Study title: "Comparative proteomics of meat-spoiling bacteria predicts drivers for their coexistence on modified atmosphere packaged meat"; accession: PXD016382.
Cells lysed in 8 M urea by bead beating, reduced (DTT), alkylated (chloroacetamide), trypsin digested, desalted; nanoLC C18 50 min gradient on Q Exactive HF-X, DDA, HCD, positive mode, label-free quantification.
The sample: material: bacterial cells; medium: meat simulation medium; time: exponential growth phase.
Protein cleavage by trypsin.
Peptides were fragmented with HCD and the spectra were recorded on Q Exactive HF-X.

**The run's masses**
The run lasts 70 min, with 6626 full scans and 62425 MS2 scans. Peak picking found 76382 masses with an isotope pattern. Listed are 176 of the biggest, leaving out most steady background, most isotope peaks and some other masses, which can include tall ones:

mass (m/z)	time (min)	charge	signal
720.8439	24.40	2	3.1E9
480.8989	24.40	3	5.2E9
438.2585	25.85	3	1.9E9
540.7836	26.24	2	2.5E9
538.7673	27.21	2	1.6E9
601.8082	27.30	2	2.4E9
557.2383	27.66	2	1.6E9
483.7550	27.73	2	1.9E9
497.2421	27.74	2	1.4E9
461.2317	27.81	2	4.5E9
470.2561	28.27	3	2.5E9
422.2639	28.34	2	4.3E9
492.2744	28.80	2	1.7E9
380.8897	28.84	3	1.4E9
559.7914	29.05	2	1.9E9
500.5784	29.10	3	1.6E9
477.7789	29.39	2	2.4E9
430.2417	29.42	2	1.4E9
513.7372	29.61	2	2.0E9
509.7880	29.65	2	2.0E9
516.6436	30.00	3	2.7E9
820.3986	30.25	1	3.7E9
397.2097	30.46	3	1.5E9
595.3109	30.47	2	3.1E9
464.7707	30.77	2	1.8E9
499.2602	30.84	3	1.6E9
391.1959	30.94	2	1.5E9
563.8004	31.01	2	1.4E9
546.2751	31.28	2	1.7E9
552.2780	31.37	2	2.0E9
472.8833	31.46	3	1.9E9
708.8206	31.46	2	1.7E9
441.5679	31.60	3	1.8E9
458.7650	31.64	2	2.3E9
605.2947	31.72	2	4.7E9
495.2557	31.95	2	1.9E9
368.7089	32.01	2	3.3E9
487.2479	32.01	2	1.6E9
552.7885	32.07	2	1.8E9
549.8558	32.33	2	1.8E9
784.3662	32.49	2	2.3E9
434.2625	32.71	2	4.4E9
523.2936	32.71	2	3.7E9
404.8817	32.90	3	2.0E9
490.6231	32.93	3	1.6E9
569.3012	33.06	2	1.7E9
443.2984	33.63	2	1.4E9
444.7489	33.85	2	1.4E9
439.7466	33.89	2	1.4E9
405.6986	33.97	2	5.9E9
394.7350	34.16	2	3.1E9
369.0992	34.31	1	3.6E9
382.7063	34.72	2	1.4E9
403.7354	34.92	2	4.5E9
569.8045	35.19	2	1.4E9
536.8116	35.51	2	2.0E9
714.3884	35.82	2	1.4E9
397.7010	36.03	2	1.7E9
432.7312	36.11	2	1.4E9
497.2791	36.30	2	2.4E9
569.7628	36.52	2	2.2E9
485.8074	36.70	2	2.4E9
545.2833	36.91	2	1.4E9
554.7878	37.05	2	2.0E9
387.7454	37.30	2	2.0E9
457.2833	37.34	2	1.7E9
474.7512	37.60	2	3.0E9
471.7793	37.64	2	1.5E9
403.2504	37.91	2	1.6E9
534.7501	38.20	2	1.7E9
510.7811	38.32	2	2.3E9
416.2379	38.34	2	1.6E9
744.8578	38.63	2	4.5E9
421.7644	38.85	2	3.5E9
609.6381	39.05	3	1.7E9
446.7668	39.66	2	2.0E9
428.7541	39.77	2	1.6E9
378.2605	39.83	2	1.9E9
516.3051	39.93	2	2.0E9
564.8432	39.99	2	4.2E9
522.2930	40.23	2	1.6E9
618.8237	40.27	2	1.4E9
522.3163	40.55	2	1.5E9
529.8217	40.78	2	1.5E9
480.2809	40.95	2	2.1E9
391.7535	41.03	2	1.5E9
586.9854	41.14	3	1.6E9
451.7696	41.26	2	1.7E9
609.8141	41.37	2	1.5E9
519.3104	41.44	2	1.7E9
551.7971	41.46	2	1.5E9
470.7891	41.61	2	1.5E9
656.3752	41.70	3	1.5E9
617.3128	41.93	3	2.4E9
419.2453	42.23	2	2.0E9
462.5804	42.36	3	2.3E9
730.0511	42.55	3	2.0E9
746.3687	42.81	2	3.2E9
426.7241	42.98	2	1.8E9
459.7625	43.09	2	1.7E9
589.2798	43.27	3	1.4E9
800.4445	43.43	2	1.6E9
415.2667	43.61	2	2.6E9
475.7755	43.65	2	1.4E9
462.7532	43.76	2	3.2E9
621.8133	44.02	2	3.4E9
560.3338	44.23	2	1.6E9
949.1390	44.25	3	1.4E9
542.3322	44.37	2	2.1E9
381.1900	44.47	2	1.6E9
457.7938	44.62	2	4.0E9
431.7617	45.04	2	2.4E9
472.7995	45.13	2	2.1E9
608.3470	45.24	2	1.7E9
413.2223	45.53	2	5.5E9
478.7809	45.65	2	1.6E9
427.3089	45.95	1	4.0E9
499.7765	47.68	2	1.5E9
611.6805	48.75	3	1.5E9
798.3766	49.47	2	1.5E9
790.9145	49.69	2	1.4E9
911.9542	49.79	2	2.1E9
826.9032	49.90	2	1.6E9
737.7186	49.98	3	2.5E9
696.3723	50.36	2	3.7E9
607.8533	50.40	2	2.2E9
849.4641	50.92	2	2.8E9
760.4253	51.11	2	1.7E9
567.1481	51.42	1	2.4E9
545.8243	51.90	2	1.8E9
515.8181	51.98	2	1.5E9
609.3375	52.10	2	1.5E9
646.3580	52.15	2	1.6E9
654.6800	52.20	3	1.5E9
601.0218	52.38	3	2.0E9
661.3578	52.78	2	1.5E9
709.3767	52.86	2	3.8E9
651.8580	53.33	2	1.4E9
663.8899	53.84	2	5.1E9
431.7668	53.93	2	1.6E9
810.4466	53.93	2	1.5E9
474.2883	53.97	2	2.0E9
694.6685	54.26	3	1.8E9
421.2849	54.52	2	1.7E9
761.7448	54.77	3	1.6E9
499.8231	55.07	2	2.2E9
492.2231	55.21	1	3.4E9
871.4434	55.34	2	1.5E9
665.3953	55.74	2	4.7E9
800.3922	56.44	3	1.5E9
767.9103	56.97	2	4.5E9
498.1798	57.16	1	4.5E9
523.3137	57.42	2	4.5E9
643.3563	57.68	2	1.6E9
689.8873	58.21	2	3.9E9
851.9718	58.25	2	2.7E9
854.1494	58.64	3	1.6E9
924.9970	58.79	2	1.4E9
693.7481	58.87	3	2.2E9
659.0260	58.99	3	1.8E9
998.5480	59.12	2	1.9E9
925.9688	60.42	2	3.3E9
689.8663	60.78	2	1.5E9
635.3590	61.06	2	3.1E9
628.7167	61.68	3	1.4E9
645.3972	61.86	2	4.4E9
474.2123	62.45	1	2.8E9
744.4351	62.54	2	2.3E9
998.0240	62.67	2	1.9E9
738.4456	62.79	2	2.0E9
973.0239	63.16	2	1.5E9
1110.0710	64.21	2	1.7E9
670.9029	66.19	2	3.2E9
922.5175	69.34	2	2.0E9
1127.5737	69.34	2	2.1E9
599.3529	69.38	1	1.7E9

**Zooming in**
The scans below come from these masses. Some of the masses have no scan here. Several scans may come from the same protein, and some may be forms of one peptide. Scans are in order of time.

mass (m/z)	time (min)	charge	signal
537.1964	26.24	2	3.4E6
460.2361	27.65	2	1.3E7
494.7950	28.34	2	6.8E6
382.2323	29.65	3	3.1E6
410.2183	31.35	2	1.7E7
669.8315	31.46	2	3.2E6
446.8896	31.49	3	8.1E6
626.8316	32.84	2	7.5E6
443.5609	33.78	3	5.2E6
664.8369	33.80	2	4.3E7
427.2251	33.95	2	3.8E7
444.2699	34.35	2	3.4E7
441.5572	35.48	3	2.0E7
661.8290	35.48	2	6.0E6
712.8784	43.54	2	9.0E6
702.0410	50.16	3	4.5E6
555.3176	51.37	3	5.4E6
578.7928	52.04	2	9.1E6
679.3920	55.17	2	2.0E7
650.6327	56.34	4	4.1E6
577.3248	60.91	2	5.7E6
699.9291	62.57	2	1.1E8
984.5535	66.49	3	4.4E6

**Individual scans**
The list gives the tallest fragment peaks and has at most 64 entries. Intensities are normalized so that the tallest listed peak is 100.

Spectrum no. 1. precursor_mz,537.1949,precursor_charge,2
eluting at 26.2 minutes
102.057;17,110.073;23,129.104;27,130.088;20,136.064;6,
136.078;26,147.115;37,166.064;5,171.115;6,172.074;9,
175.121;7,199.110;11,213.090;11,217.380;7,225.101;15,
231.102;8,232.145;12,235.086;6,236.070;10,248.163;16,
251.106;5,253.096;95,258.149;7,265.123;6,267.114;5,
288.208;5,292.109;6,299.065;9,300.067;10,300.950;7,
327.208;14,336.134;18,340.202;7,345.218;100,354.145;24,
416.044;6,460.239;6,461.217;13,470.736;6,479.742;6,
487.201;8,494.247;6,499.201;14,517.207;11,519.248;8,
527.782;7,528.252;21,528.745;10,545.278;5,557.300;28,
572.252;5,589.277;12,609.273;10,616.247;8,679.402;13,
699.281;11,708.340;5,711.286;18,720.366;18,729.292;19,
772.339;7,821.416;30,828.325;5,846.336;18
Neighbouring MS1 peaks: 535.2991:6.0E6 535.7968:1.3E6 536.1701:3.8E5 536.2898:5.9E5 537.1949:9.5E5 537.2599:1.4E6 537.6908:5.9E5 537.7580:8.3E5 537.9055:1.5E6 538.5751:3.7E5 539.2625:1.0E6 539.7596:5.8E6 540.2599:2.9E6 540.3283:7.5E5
Peak assignments: none made
Proposed peptides: unidentified

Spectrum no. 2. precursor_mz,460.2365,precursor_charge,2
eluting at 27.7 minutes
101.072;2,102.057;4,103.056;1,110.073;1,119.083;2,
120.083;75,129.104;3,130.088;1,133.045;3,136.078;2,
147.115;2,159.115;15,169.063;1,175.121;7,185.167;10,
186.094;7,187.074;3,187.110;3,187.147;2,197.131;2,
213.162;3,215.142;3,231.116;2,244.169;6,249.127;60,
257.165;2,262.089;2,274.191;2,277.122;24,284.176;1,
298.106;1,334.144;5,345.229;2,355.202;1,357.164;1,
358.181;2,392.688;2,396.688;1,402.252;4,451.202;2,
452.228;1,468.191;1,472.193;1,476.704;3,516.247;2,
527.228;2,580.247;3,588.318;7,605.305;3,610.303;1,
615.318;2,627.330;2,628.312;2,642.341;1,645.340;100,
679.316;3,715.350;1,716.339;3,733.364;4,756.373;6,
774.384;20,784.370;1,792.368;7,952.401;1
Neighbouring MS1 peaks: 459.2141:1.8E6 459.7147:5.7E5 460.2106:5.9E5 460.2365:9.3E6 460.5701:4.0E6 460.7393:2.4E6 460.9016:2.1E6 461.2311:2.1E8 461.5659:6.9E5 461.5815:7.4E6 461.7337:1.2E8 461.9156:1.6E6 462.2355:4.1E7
Peak assignments: 147.115 -> y1 +K | 244.169 -> y2 +P | 605.305 -> y5 +TME | 733.364 -> y6 +Q | 187.110 -> b2 +SV | 129.104 -> y1-H2O | 130.088 -> y1-NH3 | 355.202 -> y3-H2O | 715.350 -> y6-H2O | 716.339 -> y6-NH3 | 358.181 -> y6-H2O++ | 159.115 -> a2 | 101.072 -> imm. Q | 102.057 -> imm. E
Proposed peptides: {"SVQTMEPK": "90%"}
Another precursor seems to contribute: FEGEGGAVR, charge 2, m/z 461.23; its peaks: 175.121 -> y1 | 274.191 -> y2 | 277.122 -> b2 | 334.144 -> b3 | 345.229 -> y3 | 402.252 -> y4 | 588.318 -> y6 | 645.340 -> y7 | 774.384 -> y8

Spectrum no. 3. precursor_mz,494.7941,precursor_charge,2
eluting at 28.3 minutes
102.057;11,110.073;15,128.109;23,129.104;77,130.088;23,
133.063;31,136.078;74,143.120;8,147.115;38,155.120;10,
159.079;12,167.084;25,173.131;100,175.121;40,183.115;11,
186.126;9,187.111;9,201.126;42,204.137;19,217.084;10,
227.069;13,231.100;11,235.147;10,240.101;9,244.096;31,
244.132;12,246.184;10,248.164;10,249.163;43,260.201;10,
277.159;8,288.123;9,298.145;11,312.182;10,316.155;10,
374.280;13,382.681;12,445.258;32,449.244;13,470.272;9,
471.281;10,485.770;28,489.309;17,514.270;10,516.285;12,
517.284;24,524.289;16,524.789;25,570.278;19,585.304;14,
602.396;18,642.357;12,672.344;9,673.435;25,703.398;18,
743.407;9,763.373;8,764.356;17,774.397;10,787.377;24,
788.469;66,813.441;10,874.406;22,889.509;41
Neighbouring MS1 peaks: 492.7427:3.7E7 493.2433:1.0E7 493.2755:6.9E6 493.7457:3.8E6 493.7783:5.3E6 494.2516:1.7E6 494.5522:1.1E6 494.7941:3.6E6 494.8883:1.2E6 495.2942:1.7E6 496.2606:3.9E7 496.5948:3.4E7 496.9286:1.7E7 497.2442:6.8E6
Peak assignments: 147.115 -> y1 +K | 246.184 -> y2 +V | 374.280 -> y3 +K | 489.309 -> y4 +D | 602.396 -> y5 +I | 673.435 -> y6 +A | 788.469 -> y7 +D | 889.509 -> y8 +T | 445.258 -> y8++ | 201.126 -> b2 +VT | 316.155 -> b3 +D | 743.407 -> b7 | 129.104 -> y1-H2O | 130.088 -> y1-NH3 | 183.115 -> b2-H2O | 298.145 -> b3-H2O | 173.131 -> a2 | 288.123 -> internal TDA
Proposed peptides: {"VTDAIDKVK": "99%"}

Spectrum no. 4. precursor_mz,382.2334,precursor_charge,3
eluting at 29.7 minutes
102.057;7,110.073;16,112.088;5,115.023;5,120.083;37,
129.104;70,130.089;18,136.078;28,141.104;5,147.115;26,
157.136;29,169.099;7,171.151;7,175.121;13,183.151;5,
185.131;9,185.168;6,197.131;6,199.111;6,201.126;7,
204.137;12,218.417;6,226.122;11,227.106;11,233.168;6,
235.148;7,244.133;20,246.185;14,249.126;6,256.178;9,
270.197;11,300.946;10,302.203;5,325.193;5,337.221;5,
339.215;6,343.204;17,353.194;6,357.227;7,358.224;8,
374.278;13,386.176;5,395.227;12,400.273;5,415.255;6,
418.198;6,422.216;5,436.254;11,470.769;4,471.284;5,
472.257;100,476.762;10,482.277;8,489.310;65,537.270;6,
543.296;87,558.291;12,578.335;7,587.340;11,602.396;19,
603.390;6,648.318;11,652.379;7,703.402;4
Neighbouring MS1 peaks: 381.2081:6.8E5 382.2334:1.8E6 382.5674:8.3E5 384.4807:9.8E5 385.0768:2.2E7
Compared with scan 3, this peptide measures about 156.10 Da heavier. Shared peaks include that scan's y1, y2, y3, y4 and y5. Shifted by that mass: scan 3's b2 to 357.227 (b3 here), b3 to 472.257 (b4 here).
Peak assignments: 147.115 -> y1 +K | 246.185 -> y2 +V | 374.278 -> y3 +K | 489.310 -> y4 +D | 602.396 -> y5 +I | 337.221 -> y6++ +A | 256.178 -> b2 +RV | 357.227 -> b3 +T | 472.257 -> b4 +D | 543.296 -> b5 +A | 129.104 -> y1-H2O | 130.089 -> y1-NH3 | 436.254 -> y8-H2O++ | 120.083 -> b2-NH3++ | 339.215 -> b3-H2O | 157.136 -> internal AI-CO | 185.131 -> internal AI | 201.126 -> internal VT | 244.133 -> internal DK | 343.204 -> internal DKV | 112.088 -> imm. R-NH3
Proposed peptides: {"RVTDAIDKVK": "99%"}

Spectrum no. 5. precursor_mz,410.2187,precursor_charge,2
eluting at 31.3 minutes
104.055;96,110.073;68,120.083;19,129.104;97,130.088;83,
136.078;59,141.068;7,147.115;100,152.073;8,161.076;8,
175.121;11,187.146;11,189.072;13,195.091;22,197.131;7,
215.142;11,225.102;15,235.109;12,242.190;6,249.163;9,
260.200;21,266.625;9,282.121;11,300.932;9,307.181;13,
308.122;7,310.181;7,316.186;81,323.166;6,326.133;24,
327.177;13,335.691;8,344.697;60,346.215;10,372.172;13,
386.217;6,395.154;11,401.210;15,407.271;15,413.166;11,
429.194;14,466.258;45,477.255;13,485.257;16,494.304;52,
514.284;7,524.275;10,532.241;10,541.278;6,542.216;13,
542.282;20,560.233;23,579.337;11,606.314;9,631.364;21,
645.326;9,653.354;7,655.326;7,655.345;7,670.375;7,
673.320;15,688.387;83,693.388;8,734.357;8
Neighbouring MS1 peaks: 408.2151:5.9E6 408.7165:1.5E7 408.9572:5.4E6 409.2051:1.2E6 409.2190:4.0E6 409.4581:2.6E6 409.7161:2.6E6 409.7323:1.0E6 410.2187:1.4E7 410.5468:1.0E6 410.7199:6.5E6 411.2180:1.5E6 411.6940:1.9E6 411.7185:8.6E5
Peak assignments: 147.115 -> y1 +K | 260.200 -> y2 +L | 407.271 -> y3 +F | 494.304 -> y4 +S | 631.364 -> y5 +H | 316.186 -> y5++ | 688.387 -> y6 +G | 344.697 -> y6++ | 189.072 -> b2 +MG | 326.133 -> b3 +H | 413.166 -> b4 +S | 560.233 -> b5 +F | 673.320 -> b6 +L | 129.104 -> y1-H2O | 130.088 -> y1-NH3 | 242.190 -> y2-H2O | 307.181 -> y5-H2O++ | 670.375 -> y6-H2O | 335.691 -> y6-H2O++ | 308.122 -> b3-H2O | 395.154 -> b4-H2O | 161.076 -> a2 | 532.241 -> a5 | 645.326 -> a6 | 401.210 -> prec-H2O++ | 195.091 -> internal GH | 225.102 -> internal HS | 235.109 -> internal SF | 282.121 -> internal GHS | 372.172 -> internal HSF | 429.194 -> internal GHSF | 485.257 -> internal HSFL | 104.055 -> imm. M | 110.073 -> imm. H | 120.083 -> imm. F
Proposed peptides: {"MGHSFLK": "99%"}

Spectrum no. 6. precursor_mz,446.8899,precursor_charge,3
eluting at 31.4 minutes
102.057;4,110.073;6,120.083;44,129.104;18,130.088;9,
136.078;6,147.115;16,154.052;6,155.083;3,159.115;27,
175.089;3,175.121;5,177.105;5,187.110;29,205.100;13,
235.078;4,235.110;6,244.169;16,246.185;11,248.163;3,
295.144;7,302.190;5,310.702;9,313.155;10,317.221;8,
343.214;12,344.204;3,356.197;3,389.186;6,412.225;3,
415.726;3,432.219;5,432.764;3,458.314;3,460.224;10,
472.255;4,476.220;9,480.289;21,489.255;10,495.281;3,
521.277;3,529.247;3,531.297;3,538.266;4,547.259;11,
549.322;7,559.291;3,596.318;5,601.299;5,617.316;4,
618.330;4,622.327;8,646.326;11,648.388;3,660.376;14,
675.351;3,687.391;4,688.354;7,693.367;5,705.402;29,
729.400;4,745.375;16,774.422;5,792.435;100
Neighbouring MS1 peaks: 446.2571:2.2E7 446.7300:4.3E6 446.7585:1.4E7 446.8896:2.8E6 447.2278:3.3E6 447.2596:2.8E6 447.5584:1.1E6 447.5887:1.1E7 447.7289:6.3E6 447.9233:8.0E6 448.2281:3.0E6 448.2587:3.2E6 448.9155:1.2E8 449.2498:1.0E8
Peak assignments: 175.121 -> y1 +R | 343.214 -> y3 +PA | 472.255 -> y4 +E | 729.400 -> y6 +EK | 495.281 -> y8++ +FI | 235.078 -> b2 +M[Oxidation]S | 547.259 -> b9++ | 356.197 -> y6-H2O++ | 102.057 -> imm. E | 120.083 -> imm. F
Proposed peptides: {"M[Oxidation]SDFIEKEPAR": "90%"}
Another precursor seems to contribute: FGAQGGMPK, charge 2, m/z 446.73; its peaks: 147.115 -> y1 | 205.100 -> b2 | 244.169 -> y2 | 489.255 -> y5 | 617.316 -> y6 | 688.354 -> y7 | 745.375 -> y8

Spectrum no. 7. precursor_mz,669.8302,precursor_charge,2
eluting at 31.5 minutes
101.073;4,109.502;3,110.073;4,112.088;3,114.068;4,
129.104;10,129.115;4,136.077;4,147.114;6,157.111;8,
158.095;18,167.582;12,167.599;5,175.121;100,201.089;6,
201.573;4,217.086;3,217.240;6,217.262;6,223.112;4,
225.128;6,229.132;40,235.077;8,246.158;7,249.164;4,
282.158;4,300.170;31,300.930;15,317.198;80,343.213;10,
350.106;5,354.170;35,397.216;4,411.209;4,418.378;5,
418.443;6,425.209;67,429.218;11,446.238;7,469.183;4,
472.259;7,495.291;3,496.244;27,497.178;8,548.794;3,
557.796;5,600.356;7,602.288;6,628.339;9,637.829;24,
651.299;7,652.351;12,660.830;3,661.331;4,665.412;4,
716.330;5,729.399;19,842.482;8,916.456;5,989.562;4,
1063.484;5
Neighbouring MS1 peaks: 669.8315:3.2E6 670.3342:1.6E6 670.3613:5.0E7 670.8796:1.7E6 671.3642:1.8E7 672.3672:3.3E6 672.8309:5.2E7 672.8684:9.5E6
Same neutral mass as scan 6, at another charge and at about the same time. The peaks in common include that scan's b2, y1, y3, y4 and y6.
Peak assignments: 175.121 -> y1 +R | 246.158 -> y2 +A | 343.213 -> y3 +P | 472.259 -> y4 +E | 600.356 -> y5 +K | 729.399 -> y6 +E | 842.482 -> y7 +I | 989.562 -> y8 +F | 235.077 -> b2 +M[Oxidation]S | 350.106 -> b3 +D | 497.178 -> b4 +F | 157.111 -> y1-H2O | 158.095 -> y1-NH3 | 229.132 -> y2-NH3 | 469.183 -> a4 | 637.829 -> prec-CH4SO++ | 660.830 -> prec-H2O++ | 112.088 -> imm. R-NH3 | 129.115 -> imm. R | 661.331 -> prec-H2O++ isotope
Proposed peptides: {"M[Oxidation]SDFIEKEPAR": "99%"}

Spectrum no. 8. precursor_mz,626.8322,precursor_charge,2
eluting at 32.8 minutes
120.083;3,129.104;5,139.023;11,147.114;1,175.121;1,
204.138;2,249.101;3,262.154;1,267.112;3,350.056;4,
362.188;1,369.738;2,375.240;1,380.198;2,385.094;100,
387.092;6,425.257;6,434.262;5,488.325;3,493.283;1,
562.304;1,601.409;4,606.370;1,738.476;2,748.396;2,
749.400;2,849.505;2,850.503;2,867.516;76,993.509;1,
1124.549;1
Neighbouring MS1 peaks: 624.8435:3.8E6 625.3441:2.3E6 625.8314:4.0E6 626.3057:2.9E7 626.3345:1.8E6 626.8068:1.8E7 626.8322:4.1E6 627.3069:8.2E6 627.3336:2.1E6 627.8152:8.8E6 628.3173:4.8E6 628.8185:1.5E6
Peak assignments: 147.114 -> y1 +K | 204.138 -> y2 +G | 993.509 -> y9 | 1124.549 -> y10 +M
Proposed peptides: {"KMNYAVNVEGK": "90%"}

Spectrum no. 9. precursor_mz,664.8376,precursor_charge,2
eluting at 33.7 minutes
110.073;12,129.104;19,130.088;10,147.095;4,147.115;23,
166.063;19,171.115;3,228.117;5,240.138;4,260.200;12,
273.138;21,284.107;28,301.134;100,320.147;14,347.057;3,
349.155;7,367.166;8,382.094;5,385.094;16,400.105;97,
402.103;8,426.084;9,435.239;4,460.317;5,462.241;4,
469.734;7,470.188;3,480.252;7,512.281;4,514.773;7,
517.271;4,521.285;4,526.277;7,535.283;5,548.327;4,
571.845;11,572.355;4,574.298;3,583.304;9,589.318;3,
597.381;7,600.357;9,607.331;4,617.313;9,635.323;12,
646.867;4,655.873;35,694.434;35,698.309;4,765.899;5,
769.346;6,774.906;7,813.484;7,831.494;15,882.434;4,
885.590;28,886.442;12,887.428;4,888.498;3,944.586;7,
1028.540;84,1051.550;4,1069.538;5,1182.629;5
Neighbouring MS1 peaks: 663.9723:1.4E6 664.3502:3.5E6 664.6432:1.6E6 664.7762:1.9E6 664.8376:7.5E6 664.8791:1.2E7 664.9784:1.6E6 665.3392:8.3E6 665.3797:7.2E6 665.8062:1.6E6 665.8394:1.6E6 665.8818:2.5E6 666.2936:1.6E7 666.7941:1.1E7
Peak assignments: 147.115 -> y1 +K | 260.200 -> y2 +L | 1028.540 -> y9 | 514.773 -> y9++ | 583.304 -> y10++ +H | 301.134 -> b2 +YH | 129.104 -> y1-H2O | 130.088 -> y1-NH3 | 574.298 -> y10-H2O++ | 273.138 -> a2 | 698.309 -> internal PNEEVE | 110.073 -> imm. H
Proposed peptides: {"YHPNEEVEALK": "90%"}
Another precursor seems to contribute: EGPTLHPHSLIK, charge 2, m/z 664.88; its peaks: 460.317 -> y4 | 597.381 -> y5 | 635.323 -> b6 | 694.434 -> y6 | 831.494 -> y7 | 944.586 -> y8

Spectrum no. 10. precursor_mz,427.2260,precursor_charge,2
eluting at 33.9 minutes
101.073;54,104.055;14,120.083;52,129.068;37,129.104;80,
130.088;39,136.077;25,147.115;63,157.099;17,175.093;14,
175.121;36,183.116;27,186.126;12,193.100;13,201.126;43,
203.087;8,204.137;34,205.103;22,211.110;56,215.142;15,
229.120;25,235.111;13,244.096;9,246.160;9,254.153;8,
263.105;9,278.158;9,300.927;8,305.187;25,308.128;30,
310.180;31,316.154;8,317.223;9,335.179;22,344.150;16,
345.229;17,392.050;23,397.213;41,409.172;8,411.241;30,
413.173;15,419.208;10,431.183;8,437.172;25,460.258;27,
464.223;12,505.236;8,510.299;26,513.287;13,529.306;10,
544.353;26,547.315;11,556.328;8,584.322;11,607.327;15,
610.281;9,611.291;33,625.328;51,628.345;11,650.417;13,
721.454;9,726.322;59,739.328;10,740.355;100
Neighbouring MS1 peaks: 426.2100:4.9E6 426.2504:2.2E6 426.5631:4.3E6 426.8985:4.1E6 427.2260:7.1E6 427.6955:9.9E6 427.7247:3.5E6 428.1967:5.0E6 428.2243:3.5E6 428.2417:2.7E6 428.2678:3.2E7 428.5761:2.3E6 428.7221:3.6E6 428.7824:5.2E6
Peak assignments: 147.115 -> y1 +K | 310.180 -> y2 +Y | 397.213 -> y3 +S | 510.299 -> y4 +I | 625.328 -> y5 +D | 740.355 -> y6 +D | 229.120 -> b2 +LD | 344.150 -> b3 +D | 129.104 -> y1-H2O | 130.088 -> y1-NH3 | 211.110 -> b2-H2O | 201.126 -> a2 | 316.154 -> a3 | 431.183 -> internal DDIS | 136.077 -> imm. Y
Proposed peptides: {"LDDISYK": "99%"}
Another precursor seems to contribute: IRENASFDVAR, charge 3, m/z 426.56; its peaks: 175.121 -> y1 | 246.160 -> y2 | 345.229 -> y3 | 460.258 -> y4 | 513.287 -> b4 | 584.322 -> b5 | 607.327 -> y5

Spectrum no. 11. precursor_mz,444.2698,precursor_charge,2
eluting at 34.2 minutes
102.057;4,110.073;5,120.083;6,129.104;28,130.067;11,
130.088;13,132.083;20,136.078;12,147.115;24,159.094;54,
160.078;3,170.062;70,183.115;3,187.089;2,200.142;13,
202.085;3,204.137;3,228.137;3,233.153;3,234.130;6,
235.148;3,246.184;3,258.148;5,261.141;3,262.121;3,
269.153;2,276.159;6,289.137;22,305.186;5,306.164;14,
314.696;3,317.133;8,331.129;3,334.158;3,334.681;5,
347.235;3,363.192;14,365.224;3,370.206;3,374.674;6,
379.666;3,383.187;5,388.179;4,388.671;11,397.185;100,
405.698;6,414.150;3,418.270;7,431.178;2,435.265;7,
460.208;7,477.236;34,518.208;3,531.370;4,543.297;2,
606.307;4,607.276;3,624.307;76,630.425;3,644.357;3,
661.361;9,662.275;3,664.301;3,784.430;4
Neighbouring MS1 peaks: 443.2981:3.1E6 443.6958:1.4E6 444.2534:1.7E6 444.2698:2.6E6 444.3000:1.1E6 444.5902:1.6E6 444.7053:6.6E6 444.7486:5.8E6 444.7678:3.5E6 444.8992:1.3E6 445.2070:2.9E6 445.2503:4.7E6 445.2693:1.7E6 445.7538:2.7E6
Peak assignments: 147.115 -> y1 +K | 246.184 -> y2 +V | 347.235 -> y3 +T | 418.270 -> y4 +A | 630.425 -> y6 +VL | 129.104 -> y1-H2O | 130.088 -> y1-NH3 | 435.265 -> prec-H2O++ | 102.057 -> imm. E
Proposed peptides: {"QEVLATVK": "85%", "anything else": "15%"}

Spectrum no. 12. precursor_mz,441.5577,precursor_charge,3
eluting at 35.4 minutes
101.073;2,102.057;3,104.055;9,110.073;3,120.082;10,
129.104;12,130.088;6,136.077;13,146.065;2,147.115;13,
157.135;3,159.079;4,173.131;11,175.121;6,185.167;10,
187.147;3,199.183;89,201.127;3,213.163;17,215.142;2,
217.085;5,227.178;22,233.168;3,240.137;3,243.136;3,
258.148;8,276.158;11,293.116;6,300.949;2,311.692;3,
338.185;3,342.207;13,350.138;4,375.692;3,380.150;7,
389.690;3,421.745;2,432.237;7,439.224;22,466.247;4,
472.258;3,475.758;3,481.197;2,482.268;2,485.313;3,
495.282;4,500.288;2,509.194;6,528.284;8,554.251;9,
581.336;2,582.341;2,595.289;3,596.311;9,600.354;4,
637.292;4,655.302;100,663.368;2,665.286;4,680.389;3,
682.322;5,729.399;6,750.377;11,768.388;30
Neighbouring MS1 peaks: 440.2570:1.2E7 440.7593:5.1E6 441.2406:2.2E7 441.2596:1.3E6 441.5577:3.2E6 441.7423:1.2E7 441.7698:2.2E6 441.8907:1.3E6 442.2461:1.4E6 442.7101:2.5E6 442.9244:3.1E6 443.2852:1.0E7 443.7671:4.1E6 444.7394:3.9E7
Relative to scan 7, the neutral mass is about 15.99 Da lighter. Recurring here: scan 7's y1, y4, y5 and y6.
Peak assignments: 175.121 -> y1 +R | 472.258 -> y4 +EPA | 600.354 -> y5 +K | 729.399 -> y6 +E | 421.745 -> y7++ +I | 495.282 -> y8++ +F | 596.311 -> y10++ +SD | 582.341 -> y5-H2O | 102.057 -> imm. E | 104.055 -> imm. M | 120.082 -> imm. F
Proposed peptides: {"MSDFIEKEPAR": "90%"}

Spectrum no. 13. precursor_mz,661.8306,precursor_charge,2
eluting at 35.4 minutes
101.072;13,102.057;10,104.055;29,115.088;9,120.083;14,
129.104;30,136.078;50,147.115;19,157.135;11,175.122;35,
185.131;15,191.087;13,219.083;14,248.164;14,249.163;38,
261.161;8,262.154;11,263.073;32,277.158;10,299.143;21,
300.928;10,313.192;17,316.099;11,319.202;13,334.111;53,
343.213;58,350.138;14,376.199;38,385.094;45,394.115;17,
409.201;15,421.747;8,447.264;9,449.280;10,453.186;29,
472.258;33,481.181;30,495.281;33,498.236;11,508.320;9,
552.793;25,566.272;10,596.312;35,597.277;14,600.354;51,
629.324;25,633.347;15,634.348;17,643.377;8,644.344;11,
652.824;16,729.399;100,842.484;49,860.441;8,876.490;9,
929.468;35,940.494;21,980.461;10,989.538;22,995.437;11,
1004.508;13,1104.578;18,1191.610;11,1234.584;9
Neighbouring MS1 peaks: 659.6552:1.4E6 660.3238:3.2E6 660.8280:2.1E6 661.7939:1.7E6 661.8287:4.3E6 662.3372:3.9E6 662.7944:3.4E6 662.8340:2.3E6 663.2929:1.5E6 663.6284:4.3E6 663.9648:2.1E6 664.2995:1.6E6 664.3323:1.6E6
The same neutral mass as scan 12, at another charge and at about the same time. The peaks in common include scan 12's y1, y4, y5, y6, y7++, y8++ and y10++.
Peak assignments: 175.122 -> y1 +R | 343.213 -> y3 +PA | 472.258 -> y4 +E | 600.354 -> y5 +K | 729.399 -> y6 +E | 842.484 -> y7 +I | 421.747 -> y7++ | 495.281 -> y8++ +F | 1104.578 -> y9 +D | 552.793 -> y9++ | 1191.610 -> y10 +S | 596.312 -> y10++ | 219.083 -> b2 +MS | 334.111 -> b3 +D | 481.181 -> b4 +F | 980.461 -> b8 | 316.099 -> b3-H2O | 191.087 -> a2 | 453.186 -> a4 | 652.824 -> prec-H2O++ | 261.161 -> internal FI | 350.138 -> internal SDF | 102.057 -> imm. E | 104.055 -> imm. M | 120.083 -> imm. F
Proposed peptides: {"MSDFIEKEPAR": "99%"}

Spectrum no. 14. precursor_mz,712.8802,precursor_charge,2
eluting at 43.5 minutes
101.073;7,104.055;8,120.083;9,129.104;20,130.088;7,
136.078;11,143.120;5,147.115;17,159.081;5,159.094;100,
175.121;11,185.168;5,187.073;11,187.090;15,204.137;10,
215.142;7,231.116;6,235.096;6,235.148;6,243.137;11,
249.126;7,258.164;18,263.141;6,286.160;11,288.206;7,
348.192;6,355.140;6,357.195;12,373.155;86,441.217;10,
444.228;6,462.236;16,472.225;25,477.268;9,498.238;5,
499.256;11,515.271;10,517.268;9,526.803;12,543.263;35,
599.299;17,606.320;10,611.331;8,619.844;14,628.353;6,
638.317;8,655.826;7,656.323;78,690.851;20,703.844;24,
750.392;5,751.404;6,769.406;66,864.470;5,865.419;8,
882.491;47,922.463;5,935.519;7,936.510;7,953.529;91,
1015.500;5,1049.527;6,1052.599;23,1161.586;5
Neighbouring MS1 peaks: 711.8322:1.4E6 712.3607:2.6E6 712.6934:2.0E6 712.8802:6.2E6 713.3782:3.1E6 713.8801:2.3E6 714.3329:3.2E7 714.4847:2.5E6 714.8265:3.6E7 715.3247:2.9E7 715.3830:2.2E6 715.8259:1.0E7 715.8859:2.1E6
Peak assignments: 147.115 -> y1 +K | 204.137 -> y2 +G | 348.192 -> y4 +GS | 462.236 -> y5 +N | 599.299 -> y6 +H | 656.323 -> y7 +G | 769.406 -> y8 +I | 882.491 -> y9 +I | 953.529 -> y10 +A | 477.268 -> y10++ | 1052.599 -> y11 +V | 526.803 -> y11++ | 619.844 -> y12++ +W | 187.073 -> b2 +GE | 373.155 -> b3 +W | 472.225 -> b4 +V | 543.263 -> b5 +A | 129.104 -> y1-H2O | 130.088 -> y1-NH3 | 444.228 -> y5-H2O | 935.519 -> y10-H2O | 936.510 -> y10-NH3 | 611.331 -> y12-NH3++ | 159.081 -> a2 | 515.271 -> a5 | 258.164 -> internal WV-CO | 286.160 -> internal WV | 357.195 -> internal WVA | 159.094 -> imm. W
Proposed peptides: {"GEWVAIIGHNGSGK": "99%"}

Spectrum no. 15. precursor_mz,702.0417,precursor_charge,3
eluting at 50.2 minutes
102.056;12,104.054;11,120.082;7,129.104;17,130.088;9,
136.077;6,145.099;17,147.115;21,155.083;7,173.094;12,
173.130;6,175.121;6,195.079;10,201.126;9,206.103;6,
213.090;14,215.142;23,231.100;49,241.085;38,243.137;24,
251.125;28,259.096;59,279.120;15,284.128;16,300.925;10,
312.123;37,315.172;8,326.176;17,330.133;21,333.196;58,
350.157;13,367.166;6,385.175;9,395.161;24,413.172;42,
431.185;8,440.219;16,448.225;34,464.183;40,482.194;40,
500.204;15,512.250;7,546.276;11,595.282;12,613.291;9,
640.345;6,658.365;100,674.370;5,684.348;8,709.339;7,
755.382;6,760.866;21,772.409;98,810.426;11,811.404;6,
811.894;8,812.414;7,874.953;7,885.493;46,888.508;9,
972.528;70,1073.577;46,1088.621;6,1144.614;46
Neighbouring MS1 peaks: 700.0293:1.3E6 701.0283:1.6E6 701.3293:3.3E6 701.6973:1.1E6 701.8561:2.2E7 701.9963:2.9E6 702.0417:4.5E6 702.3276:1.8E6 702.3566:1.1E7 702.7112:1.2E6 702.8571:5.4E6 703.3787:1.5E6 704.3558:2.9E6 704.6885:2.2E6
Peak assignments: 147.115 -> y1 +K | 546.276 -> y5 | 674.370 -> y6 +K | 888.508 -> y8 +TL | 1088.621 -> y10 +TV | 810.426 -> y15++ | 874.953 -> y16++ +E | 243.137 -> b2 +EL | 129.104 -> y1-H2O | 130.088 -> y1-NH3 | 102.056 -> a1 | 215.142 -> a2 | 104.054 -> imm. M
Proposed peptides: {"ELIETDSDLTVTLKPNMGK": "90%"}
Another precursor seems to contribute: EEATSINPIDWK, charge 2, m/z 701.86; its peaks: 259.096 -> b2 | 330.133 -> b3 | 333.196 -> y2 | 431.185 -> b4 | 448.225 -> y3 | 658.365 -> y5 | 772.409 -> y6 | 885.493 -> y7 | 972.528 -> y8 | 1073.577 -> y9 | 1144.614 -> y10

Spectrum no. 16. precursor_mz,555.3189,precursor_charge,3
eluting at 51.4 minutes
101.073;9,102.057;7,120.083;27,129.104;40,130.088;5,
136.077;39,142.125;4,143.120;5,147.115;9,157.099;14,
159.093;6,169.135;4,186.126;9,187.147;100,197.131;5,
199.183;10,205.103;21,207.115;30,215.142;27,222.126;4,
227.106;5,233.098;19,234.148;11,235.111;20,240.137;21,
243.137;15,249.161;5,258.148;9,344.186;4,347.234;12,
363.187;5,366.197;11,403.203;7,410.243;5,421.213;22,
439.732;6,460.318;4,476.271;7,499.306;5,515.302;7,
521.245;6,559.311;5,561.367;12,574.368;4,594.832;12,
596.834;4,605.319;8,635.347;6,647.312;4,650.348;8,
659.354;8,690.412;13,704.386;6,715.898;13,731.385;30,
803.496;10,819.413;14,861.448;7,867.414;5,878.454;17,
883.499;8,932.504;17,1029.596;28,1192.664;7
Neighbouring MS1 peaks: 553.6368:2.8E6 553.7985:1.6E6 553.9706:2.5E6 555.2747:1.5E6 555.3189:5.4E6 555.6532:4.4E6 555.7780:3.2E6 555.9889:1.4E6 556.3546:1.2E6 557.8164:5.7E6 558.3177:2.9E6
Peak assignments: 147.115 -> y1 +K | 234.148 -> y2 +S | 347.234 -> y3 +L | 460.318 -> y4 +I | 561.367 -> y5 +T | 690.412 -> y6 +E | 803.496 -> y7 +L | 1029.596 -> y9 +PE | 515.302 -> y9++ | 1192.664 -> y10 +Y | 596.834 -> y10++ | 215.142 -> b2 +TI | 344.186 -> b3 +E | 635.347 -> b5 +KY | 861.448 -> b7 +PE | 659.354 -> b11++ | 715.898 -> b12++ +L | 129.104 -> y1-H2O | 130.088 -> y1-NH3 | 197.131 -> b2-H2O | 650.348 -> b11-H2O++ | 187.147 -> a2 | 227.106 -> internal PE | 240.137 -> internal EK-H2O | 243.137 -> internal IE | 258.148 -> internal EK | 403.203 -> internal EKY-H2O | 421.213 -> internal EKY | 102.057 -> imm. E | 136.077 -> imm. Y
Proposed peptides: {"TIEKYPELETILSK": "99%"}

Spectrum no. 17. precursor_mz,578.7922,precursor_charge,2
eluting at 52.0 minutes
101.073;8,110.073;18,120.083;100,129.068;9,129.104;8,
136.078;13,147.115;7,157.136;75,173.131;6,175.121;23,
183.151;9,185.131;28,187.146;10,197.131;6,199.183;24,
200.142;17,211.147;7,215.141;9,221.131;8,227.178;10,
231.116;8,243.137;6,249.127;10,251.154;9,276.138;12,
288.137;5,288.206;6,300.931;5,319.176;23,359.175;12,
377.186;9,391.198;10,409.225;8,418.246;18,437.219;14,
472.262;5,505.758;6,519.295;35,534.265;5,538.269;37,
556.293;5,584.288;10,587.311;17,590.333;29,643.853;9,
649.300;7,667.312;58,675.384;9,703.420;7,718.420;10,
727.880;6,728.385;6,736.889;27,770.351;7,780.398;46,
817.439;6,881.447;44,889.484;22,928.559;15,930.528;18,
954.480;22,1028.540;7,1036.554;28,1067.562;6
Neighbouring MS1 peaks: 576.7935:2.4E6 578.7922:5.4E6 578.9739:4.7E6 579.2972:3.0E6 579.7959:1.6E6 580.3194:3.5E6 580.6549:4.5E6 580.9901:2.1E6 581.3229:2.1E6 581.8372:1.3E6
Peak assignments: 175.121 -> y1 +R | 391.198 -> y3 +TD | 538.269 -> y4 +F | 667.312 -> y5 +E | 780.398 -> y6 +L | 881.447 -> y7 +T | 129.068 -> b2 +AG | 276.138 -> b3 +F | 377.186 -> b4 +T | 649.300 -> y5-H2O | 505.758 -> y8-H2O++ | 534.265 -> y9-H2O++ | 359.175 -> b4-H2O | 472.262 -> b5-H2O | 101.073 -> a2 | 120.083 -> imm. F
Proposed peptides: {"AGFTLEFTDR": "99%"}

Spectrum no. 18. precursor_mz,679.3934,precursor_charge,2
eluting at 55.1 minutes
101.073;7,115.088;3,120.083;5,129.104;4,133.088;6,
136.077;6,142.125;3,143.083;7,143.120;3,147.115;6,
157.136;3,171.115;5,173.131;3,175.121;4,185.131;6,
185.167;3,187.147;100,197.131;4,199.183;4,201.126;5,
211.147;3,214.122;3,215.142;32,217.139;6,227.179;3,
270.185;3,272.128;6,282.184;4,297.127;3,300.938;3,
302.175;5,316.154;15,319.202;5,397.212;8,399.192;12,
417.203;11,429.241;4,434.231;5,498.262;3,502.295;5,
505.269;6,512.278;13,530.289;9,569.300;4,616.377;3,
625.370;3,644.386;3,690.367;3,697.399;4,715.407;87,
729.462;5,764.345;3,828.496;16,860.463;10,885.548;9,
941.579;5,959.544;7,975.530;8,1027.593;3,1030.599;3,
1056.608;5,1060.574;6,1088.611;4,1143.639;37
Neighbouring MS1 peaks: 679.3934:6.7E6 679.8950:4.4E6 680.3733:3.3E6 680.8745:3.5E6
Peak assignments: 147.115 -> y1 +K | 319.202 -> y3 +TA | 434.231 -> y4 +D | 505.269 -> y5 +A | 715.407 -> y7 +PL | 828.496 -> y8 +I | 941.579 -> y9 +L | 1056.608 -> y10 +D | 1143.639 -> y11 +S | 215.142 -> b2 +TI | 302.175 -> b3 +S | 417.203 -> b4 +D | 530.289 -> b5 +L | 129.104 -> y1-H2O | 201.126 -> y2-NH3 | 697.399 -> y7-H2O | 197.131 -> b2-H2O | 399.192 -> b4-H2O | 512.278 -> b5-H2O | 625.370 -> b6-H2O | 187.147 -> a2 | 502.295 -> a5 | 157.136 -> internal LA-CO | 185.131 -> internal LA | 199.183 -> internal LI-CO | 211.147 -> internal IP | 227.179 -> internal LI | 282.184 -> internal PLA | 316.154 -> internal ISD | 397.212 -> internal PLAD | 429.241 -> internal ISDL | 498.262 -> internal PLADT | 569.300 -> internal PLADTA
Proposed peptides: {"TISDLIPLADTAK": "99%"}

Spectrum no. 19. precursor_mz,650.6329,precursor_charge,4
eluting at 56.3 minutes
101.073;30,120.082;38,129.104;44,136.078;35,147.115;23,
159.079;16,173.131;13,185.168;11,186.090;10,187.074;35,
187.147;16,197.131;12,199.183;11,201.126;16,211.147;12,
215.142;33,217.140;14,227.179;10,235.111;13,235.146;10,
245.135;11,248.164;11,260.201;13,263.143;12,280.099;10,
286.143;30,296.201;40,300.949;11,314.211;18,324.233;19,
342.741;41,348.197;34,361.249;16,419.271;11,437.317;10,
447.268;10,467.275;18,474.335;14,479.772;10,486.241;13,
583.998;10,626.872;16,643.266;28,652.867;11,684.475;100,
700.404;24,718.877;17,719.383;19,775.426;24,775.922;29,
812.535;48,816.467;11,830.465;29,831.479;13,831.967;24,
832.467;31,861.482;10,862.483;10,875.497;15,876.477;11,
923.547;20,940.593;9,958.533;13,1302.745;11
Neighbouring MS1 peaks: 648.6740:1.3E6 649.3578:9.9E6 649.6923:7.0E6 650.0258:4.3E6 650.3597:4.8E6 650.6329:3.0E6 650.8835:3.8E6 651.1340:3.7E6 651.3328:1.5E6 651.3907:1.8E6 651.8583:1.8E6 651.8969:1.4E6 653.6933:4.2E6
Peak assignments: 147.115 -> y1 +K | 248.164 -> y2 +T | 361.249 -> y3 +L | 474.335 -> y4 +L | 684.475 -> y6 +PL | 342.741 -> y6++ | 812.535 -> y8 +GA | 940.593 -> y9 +Q | 215.142 -> b2 +LT | 314.211 -> b3 +V | 1302.745 -> b11 | 700.404 -> b12++ +P | 467.275 -> b12+++ | 830.465 -> b14++ +PY | 958.533 -> b17++ +QGA | 129.104 -> y1-H2O | 197.131 -> b2-H2O | 296.201 -> b3-H2O | 187.147 -> a2 | 173.131 -> internal TV-CO | 186.090 -> internal QG | 199.183 -> internal LL-CO | 201.126 -> internal TV | 211.147 -> internal PL | 227.179 -> internal LL | 324.233 -> internal PLL | 437.317 -> internal PLLL | 486.241 -> internal PPYQ | 101.073 -> imm. Q | 120.082 -> imm. F | 136.078 -> imm. Y
Proposed peptides: {"LTVLKDDKELFPPYQGAPLLLTK": "99%"}

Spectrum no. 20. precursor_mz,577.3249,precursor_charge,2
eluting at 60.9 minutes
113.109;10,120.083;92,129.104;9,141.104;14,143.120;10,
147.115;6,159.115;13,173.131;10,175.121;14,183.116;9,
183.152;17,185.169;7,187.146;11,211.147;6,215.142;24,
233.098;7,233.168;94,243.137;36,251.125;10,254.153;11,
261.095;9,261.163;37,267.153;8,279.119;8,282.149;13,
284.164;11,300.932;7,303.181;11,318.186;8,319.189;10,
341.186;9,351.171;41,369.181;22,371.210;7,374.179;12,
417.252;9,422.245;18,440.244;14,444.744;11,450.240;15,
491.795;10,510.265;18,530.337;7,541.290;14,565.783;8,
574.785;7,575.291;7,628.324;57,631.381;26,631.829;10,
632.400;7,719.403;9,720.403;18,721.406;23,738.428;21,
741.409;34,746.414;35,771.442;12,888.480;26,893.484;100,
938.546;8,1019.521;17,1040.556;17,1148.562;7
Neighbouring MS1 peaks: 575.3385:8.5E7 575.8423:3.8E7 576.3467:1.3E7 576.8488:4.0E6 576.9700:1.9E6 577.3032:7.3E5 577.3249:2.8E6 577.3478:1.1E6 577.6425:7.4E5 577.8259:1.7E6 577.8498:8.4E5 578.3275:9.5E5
Peak assignments: 175.121 -> y1 +R | 417.252 -> y3 +LE | 530.337 -> y4 +L | 631.381 -> y5 +T | 746.414 -> y6 +D | 893.484 -> y7 +F | 1040.556 -> y8 +F | 261.163 -> b2 +LF | 233.168 -> a2 | 120.083 -> imm. F
Proposed peptides: {"LFFDTLLER": "99%"}

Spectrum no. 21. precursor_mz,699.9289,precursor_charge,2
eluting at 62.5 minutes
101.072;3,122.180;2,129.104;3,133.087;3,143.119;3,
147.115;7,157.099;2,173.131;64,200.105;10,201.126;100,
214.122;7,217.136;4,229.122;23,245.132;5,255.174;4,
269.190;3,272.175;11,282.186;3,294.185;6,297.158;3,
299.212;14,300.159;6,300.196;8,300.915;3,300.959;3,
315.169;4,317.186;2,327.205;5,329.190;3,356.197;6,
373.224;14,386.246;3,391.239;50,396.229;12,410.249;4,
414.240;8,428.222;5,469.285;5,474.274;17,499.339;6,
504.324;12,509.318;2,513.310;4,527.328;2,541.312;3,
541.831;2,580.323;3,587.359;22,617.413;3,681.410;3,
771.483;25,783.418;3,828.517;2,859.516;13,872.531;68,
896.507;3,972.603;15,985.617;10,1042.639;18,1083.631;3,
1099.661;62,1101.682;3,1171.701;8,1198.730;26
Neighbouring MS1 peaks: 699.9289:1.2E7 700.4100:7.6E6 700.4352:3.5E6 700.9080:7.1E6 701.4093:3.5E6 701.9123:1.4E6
Peak assignments: 272.175 -> y2 +PR | 373.224 -> y3 +T | 474.274 -> y4 +T | 587.359 -> y5 +L | 771.483 -> y7 +AL | 386.246 -> y7++ | 872.531 -> y8 +T | 985.617 -> y9 +I | 1042.639 -> y10 +G | 1099.661 -> y11 +G | 1198.730 -> y12 +V | 201.126 -> b2 +SI | 300.196 -> b3 +V | 414.240 -> b5 +GG | 527.328 -> b6 +I | 356.197 -> y3-NH3 | 513.310 -> y10-NH3++ | 282.186 -> b3-H2O | 396.229 -> b5-H2O | 509.318 -> b6-H2O | 173.131 -> a2 | 129.104 -> internal VG-CO | 157.099 -> internal VG | 214.122 -> internal VGG | 300.159 -> internal TTP | 327.205 -> internal IVGG
Proposed peptides: {"SIVGGITALLTTPR": "99%"}

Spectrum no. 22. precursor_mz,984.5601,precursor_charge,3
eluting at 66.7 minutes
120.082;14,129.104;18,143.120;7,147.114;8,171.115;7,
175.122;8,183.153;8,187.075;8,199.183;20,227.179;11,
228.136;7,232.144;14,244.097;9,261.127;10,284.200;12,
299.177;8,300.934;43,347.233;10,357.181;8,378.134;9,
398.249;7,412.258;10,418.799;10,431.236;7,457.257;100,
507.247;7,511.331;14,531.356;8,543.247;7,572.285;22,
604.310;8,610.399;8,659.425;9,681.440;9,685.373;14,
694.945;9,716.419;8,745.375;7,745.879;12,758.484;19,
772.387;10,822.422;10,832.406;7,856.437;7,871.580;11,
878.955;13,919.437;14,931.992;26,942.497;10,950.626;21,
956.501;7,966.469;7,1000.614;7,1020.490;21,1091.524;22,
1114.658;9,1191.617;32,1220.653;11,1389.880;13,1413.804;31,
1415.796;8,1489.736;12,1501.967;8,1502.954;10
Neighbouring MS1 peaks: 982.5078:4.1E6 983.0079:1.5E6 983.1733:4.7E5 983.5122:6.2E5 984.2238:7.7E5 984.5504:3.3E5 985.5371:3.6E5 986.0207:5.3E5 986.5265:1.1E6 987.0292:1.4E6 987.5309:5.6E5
Peak assignments: 175.122 -> y1 +R | 232.144 -> y2 +G | 457.257 -> y4 +PQ | 572.285 -> y5 +D | 685.373 -> y6 +L | 832.406 -> y7 +M[Oxidation] | 919.437 -> y8 +S | 1020.490 -> y9 +T | 1091.524 -> y10 +A | 171.115 -> b2 +VA | 284.200 -> b3 +I | 412.258 -> b5 +AG | 511.331 -> b6 +V | 610.399 -> b7 +V | 681.440 -> b8 +A | 950.626 -> b10 +LR | 694.945 -> b14++ | 1501.967 -> b15 +I | 772.387 -> y14-H2O++ | 143.120 -> a2 | 228.136 -> internal AGV
Proposed peptides: {"VAIAGVVALRPDIIILDEATSM[Oxidation]LDPQGR with an M+2 precursor": "99%"}

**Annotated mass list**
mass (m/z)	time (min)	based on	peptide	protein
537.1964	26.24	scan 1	no label	-
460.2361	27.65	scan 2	SVQTMEPK	ABC transporter permease/substrate-binding protein (A0AAW9JP06)
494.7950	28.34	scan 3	VTDAIDKVK	Energy-coupling factor ABC transporter ATP-binding protein (A0AAW9K4F4)
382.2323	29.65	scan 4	RVTDAIDKVK	Energy-coupling factor ABC transporter ATP-binding protein (A0AAW9K4F4)
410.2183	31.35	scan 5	MGHSFLK	YtxH domain-containing protein (A0AAW9K8E8)
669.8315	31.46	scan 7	M[Oxidation]SDFIEKEPAR	Energy-coupling factor ABC transporter ATP-binding protein (A0AAW9K4F4)
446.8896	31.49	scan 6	M[Oxidation]SDFIEKEPAR	Energy-coupling factor ABC transporter ATP-binding protein (A0AAW9K4F4)
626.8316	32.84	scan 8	KMNYAVNVEGK	ABC transporter permease/substrate-binding protein (A0AAW9JP06)
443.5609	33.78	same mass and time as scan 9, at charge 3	YHPNEEVEALK	Energy-coupling factor ABC transporter ATP-binding protein (A0AAW9K4F4)
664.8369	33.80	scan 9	YHPNEEVEALK	Energy-coupling factor ABC transporter ATP-binding protein (A0AAW9K4F4)
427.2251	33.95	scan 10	LDDISYK	Energy-coupling factor ABC transporter ATP-binding protein (A0AAW9K4F4)
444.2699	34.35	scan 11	QEVLATVK	Energy-coupling factor ABC transporter ATP-binding protein (A0AAW9K4F4)
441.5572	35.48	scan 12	MSDFIEKEPAR	Energy-coupling factor ABC transporter ATP-binding protein (A0AAW9K4F4)
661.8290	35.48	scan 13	MSDFIEKEPAR	Energy-coupling factor ABC transporter ATP-binding protein (A0AAW9K4F4)
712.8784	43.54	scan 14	GEWVAIIGHNGSGK	Energy-coupling factor ABC transporter ATP-binding protein (A0AAW9K4F4)
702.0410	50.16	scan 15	ELIETDSDLTVTLKPNMGK	ABC transporter permease/substrate-binding protein (A0AAW9JP06)
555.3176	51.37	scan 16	TIEKYPELETILSK	ABC transporter permease/substrate-binding protein (A0AAW9JP06)
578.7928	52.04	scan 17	AGFTLEFTDR	ABC transporter permease/substrate-binding protein (A0AAW9JP06)
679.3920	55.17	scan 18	TISDLIPLADTAK	ABC transporter permease/substrate-binding protein (A0AAW9JP06)
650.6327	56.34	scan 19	LTVLKDDKELFPPYQGAPLLLTK	ABC transporter permease/substrate-binding protein (A0AAW9JP06)
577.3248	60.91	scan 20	LFFDTLLER	ABC transporter permease/substrate-binding protein (A0AAW9JP06)
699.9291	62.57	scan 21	SIVGGITALLTTPR	YtxH domain-containing protein (A0AAW9K8E8)
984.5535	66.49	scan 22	VAIAGVVALRPDIIILDEATSM[Oxidation]LDPQGR with an M+2 precursor	Energy-coupling factor ABC transporter ATP-binding protein (A0AAW9K4F4)

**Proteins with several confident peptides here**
- Scans 2, 8, 15, 16, 17, 18, 19 and 20: 8 peptides of ABC transporter permease/substrate-binding protein (RAK27_00120, A0AAW9JP06). These scans cover residues 3-11, 255-273, 355-377, 394-401, 429-465 and 477-487 of its 505 residues.
- Scans 3, 4, 6, 7, 9, 10, 11, 12, 13, 14 and 22: 8 peptides of Energy-coupling factor ABC transporter ATP-binding protein (RAK27_12350, A0AAW9K4F4). These scans cover residues 7-24, 33-46, 120-140 and 149-184 of its 279 residues.
- Scans 5 and 21: 2 peptides of YtxH domain-containing protein (RAK27_15610, A0AAW9K8E8). These scans cover residues 1-7 and 13-26 of its 132 residues.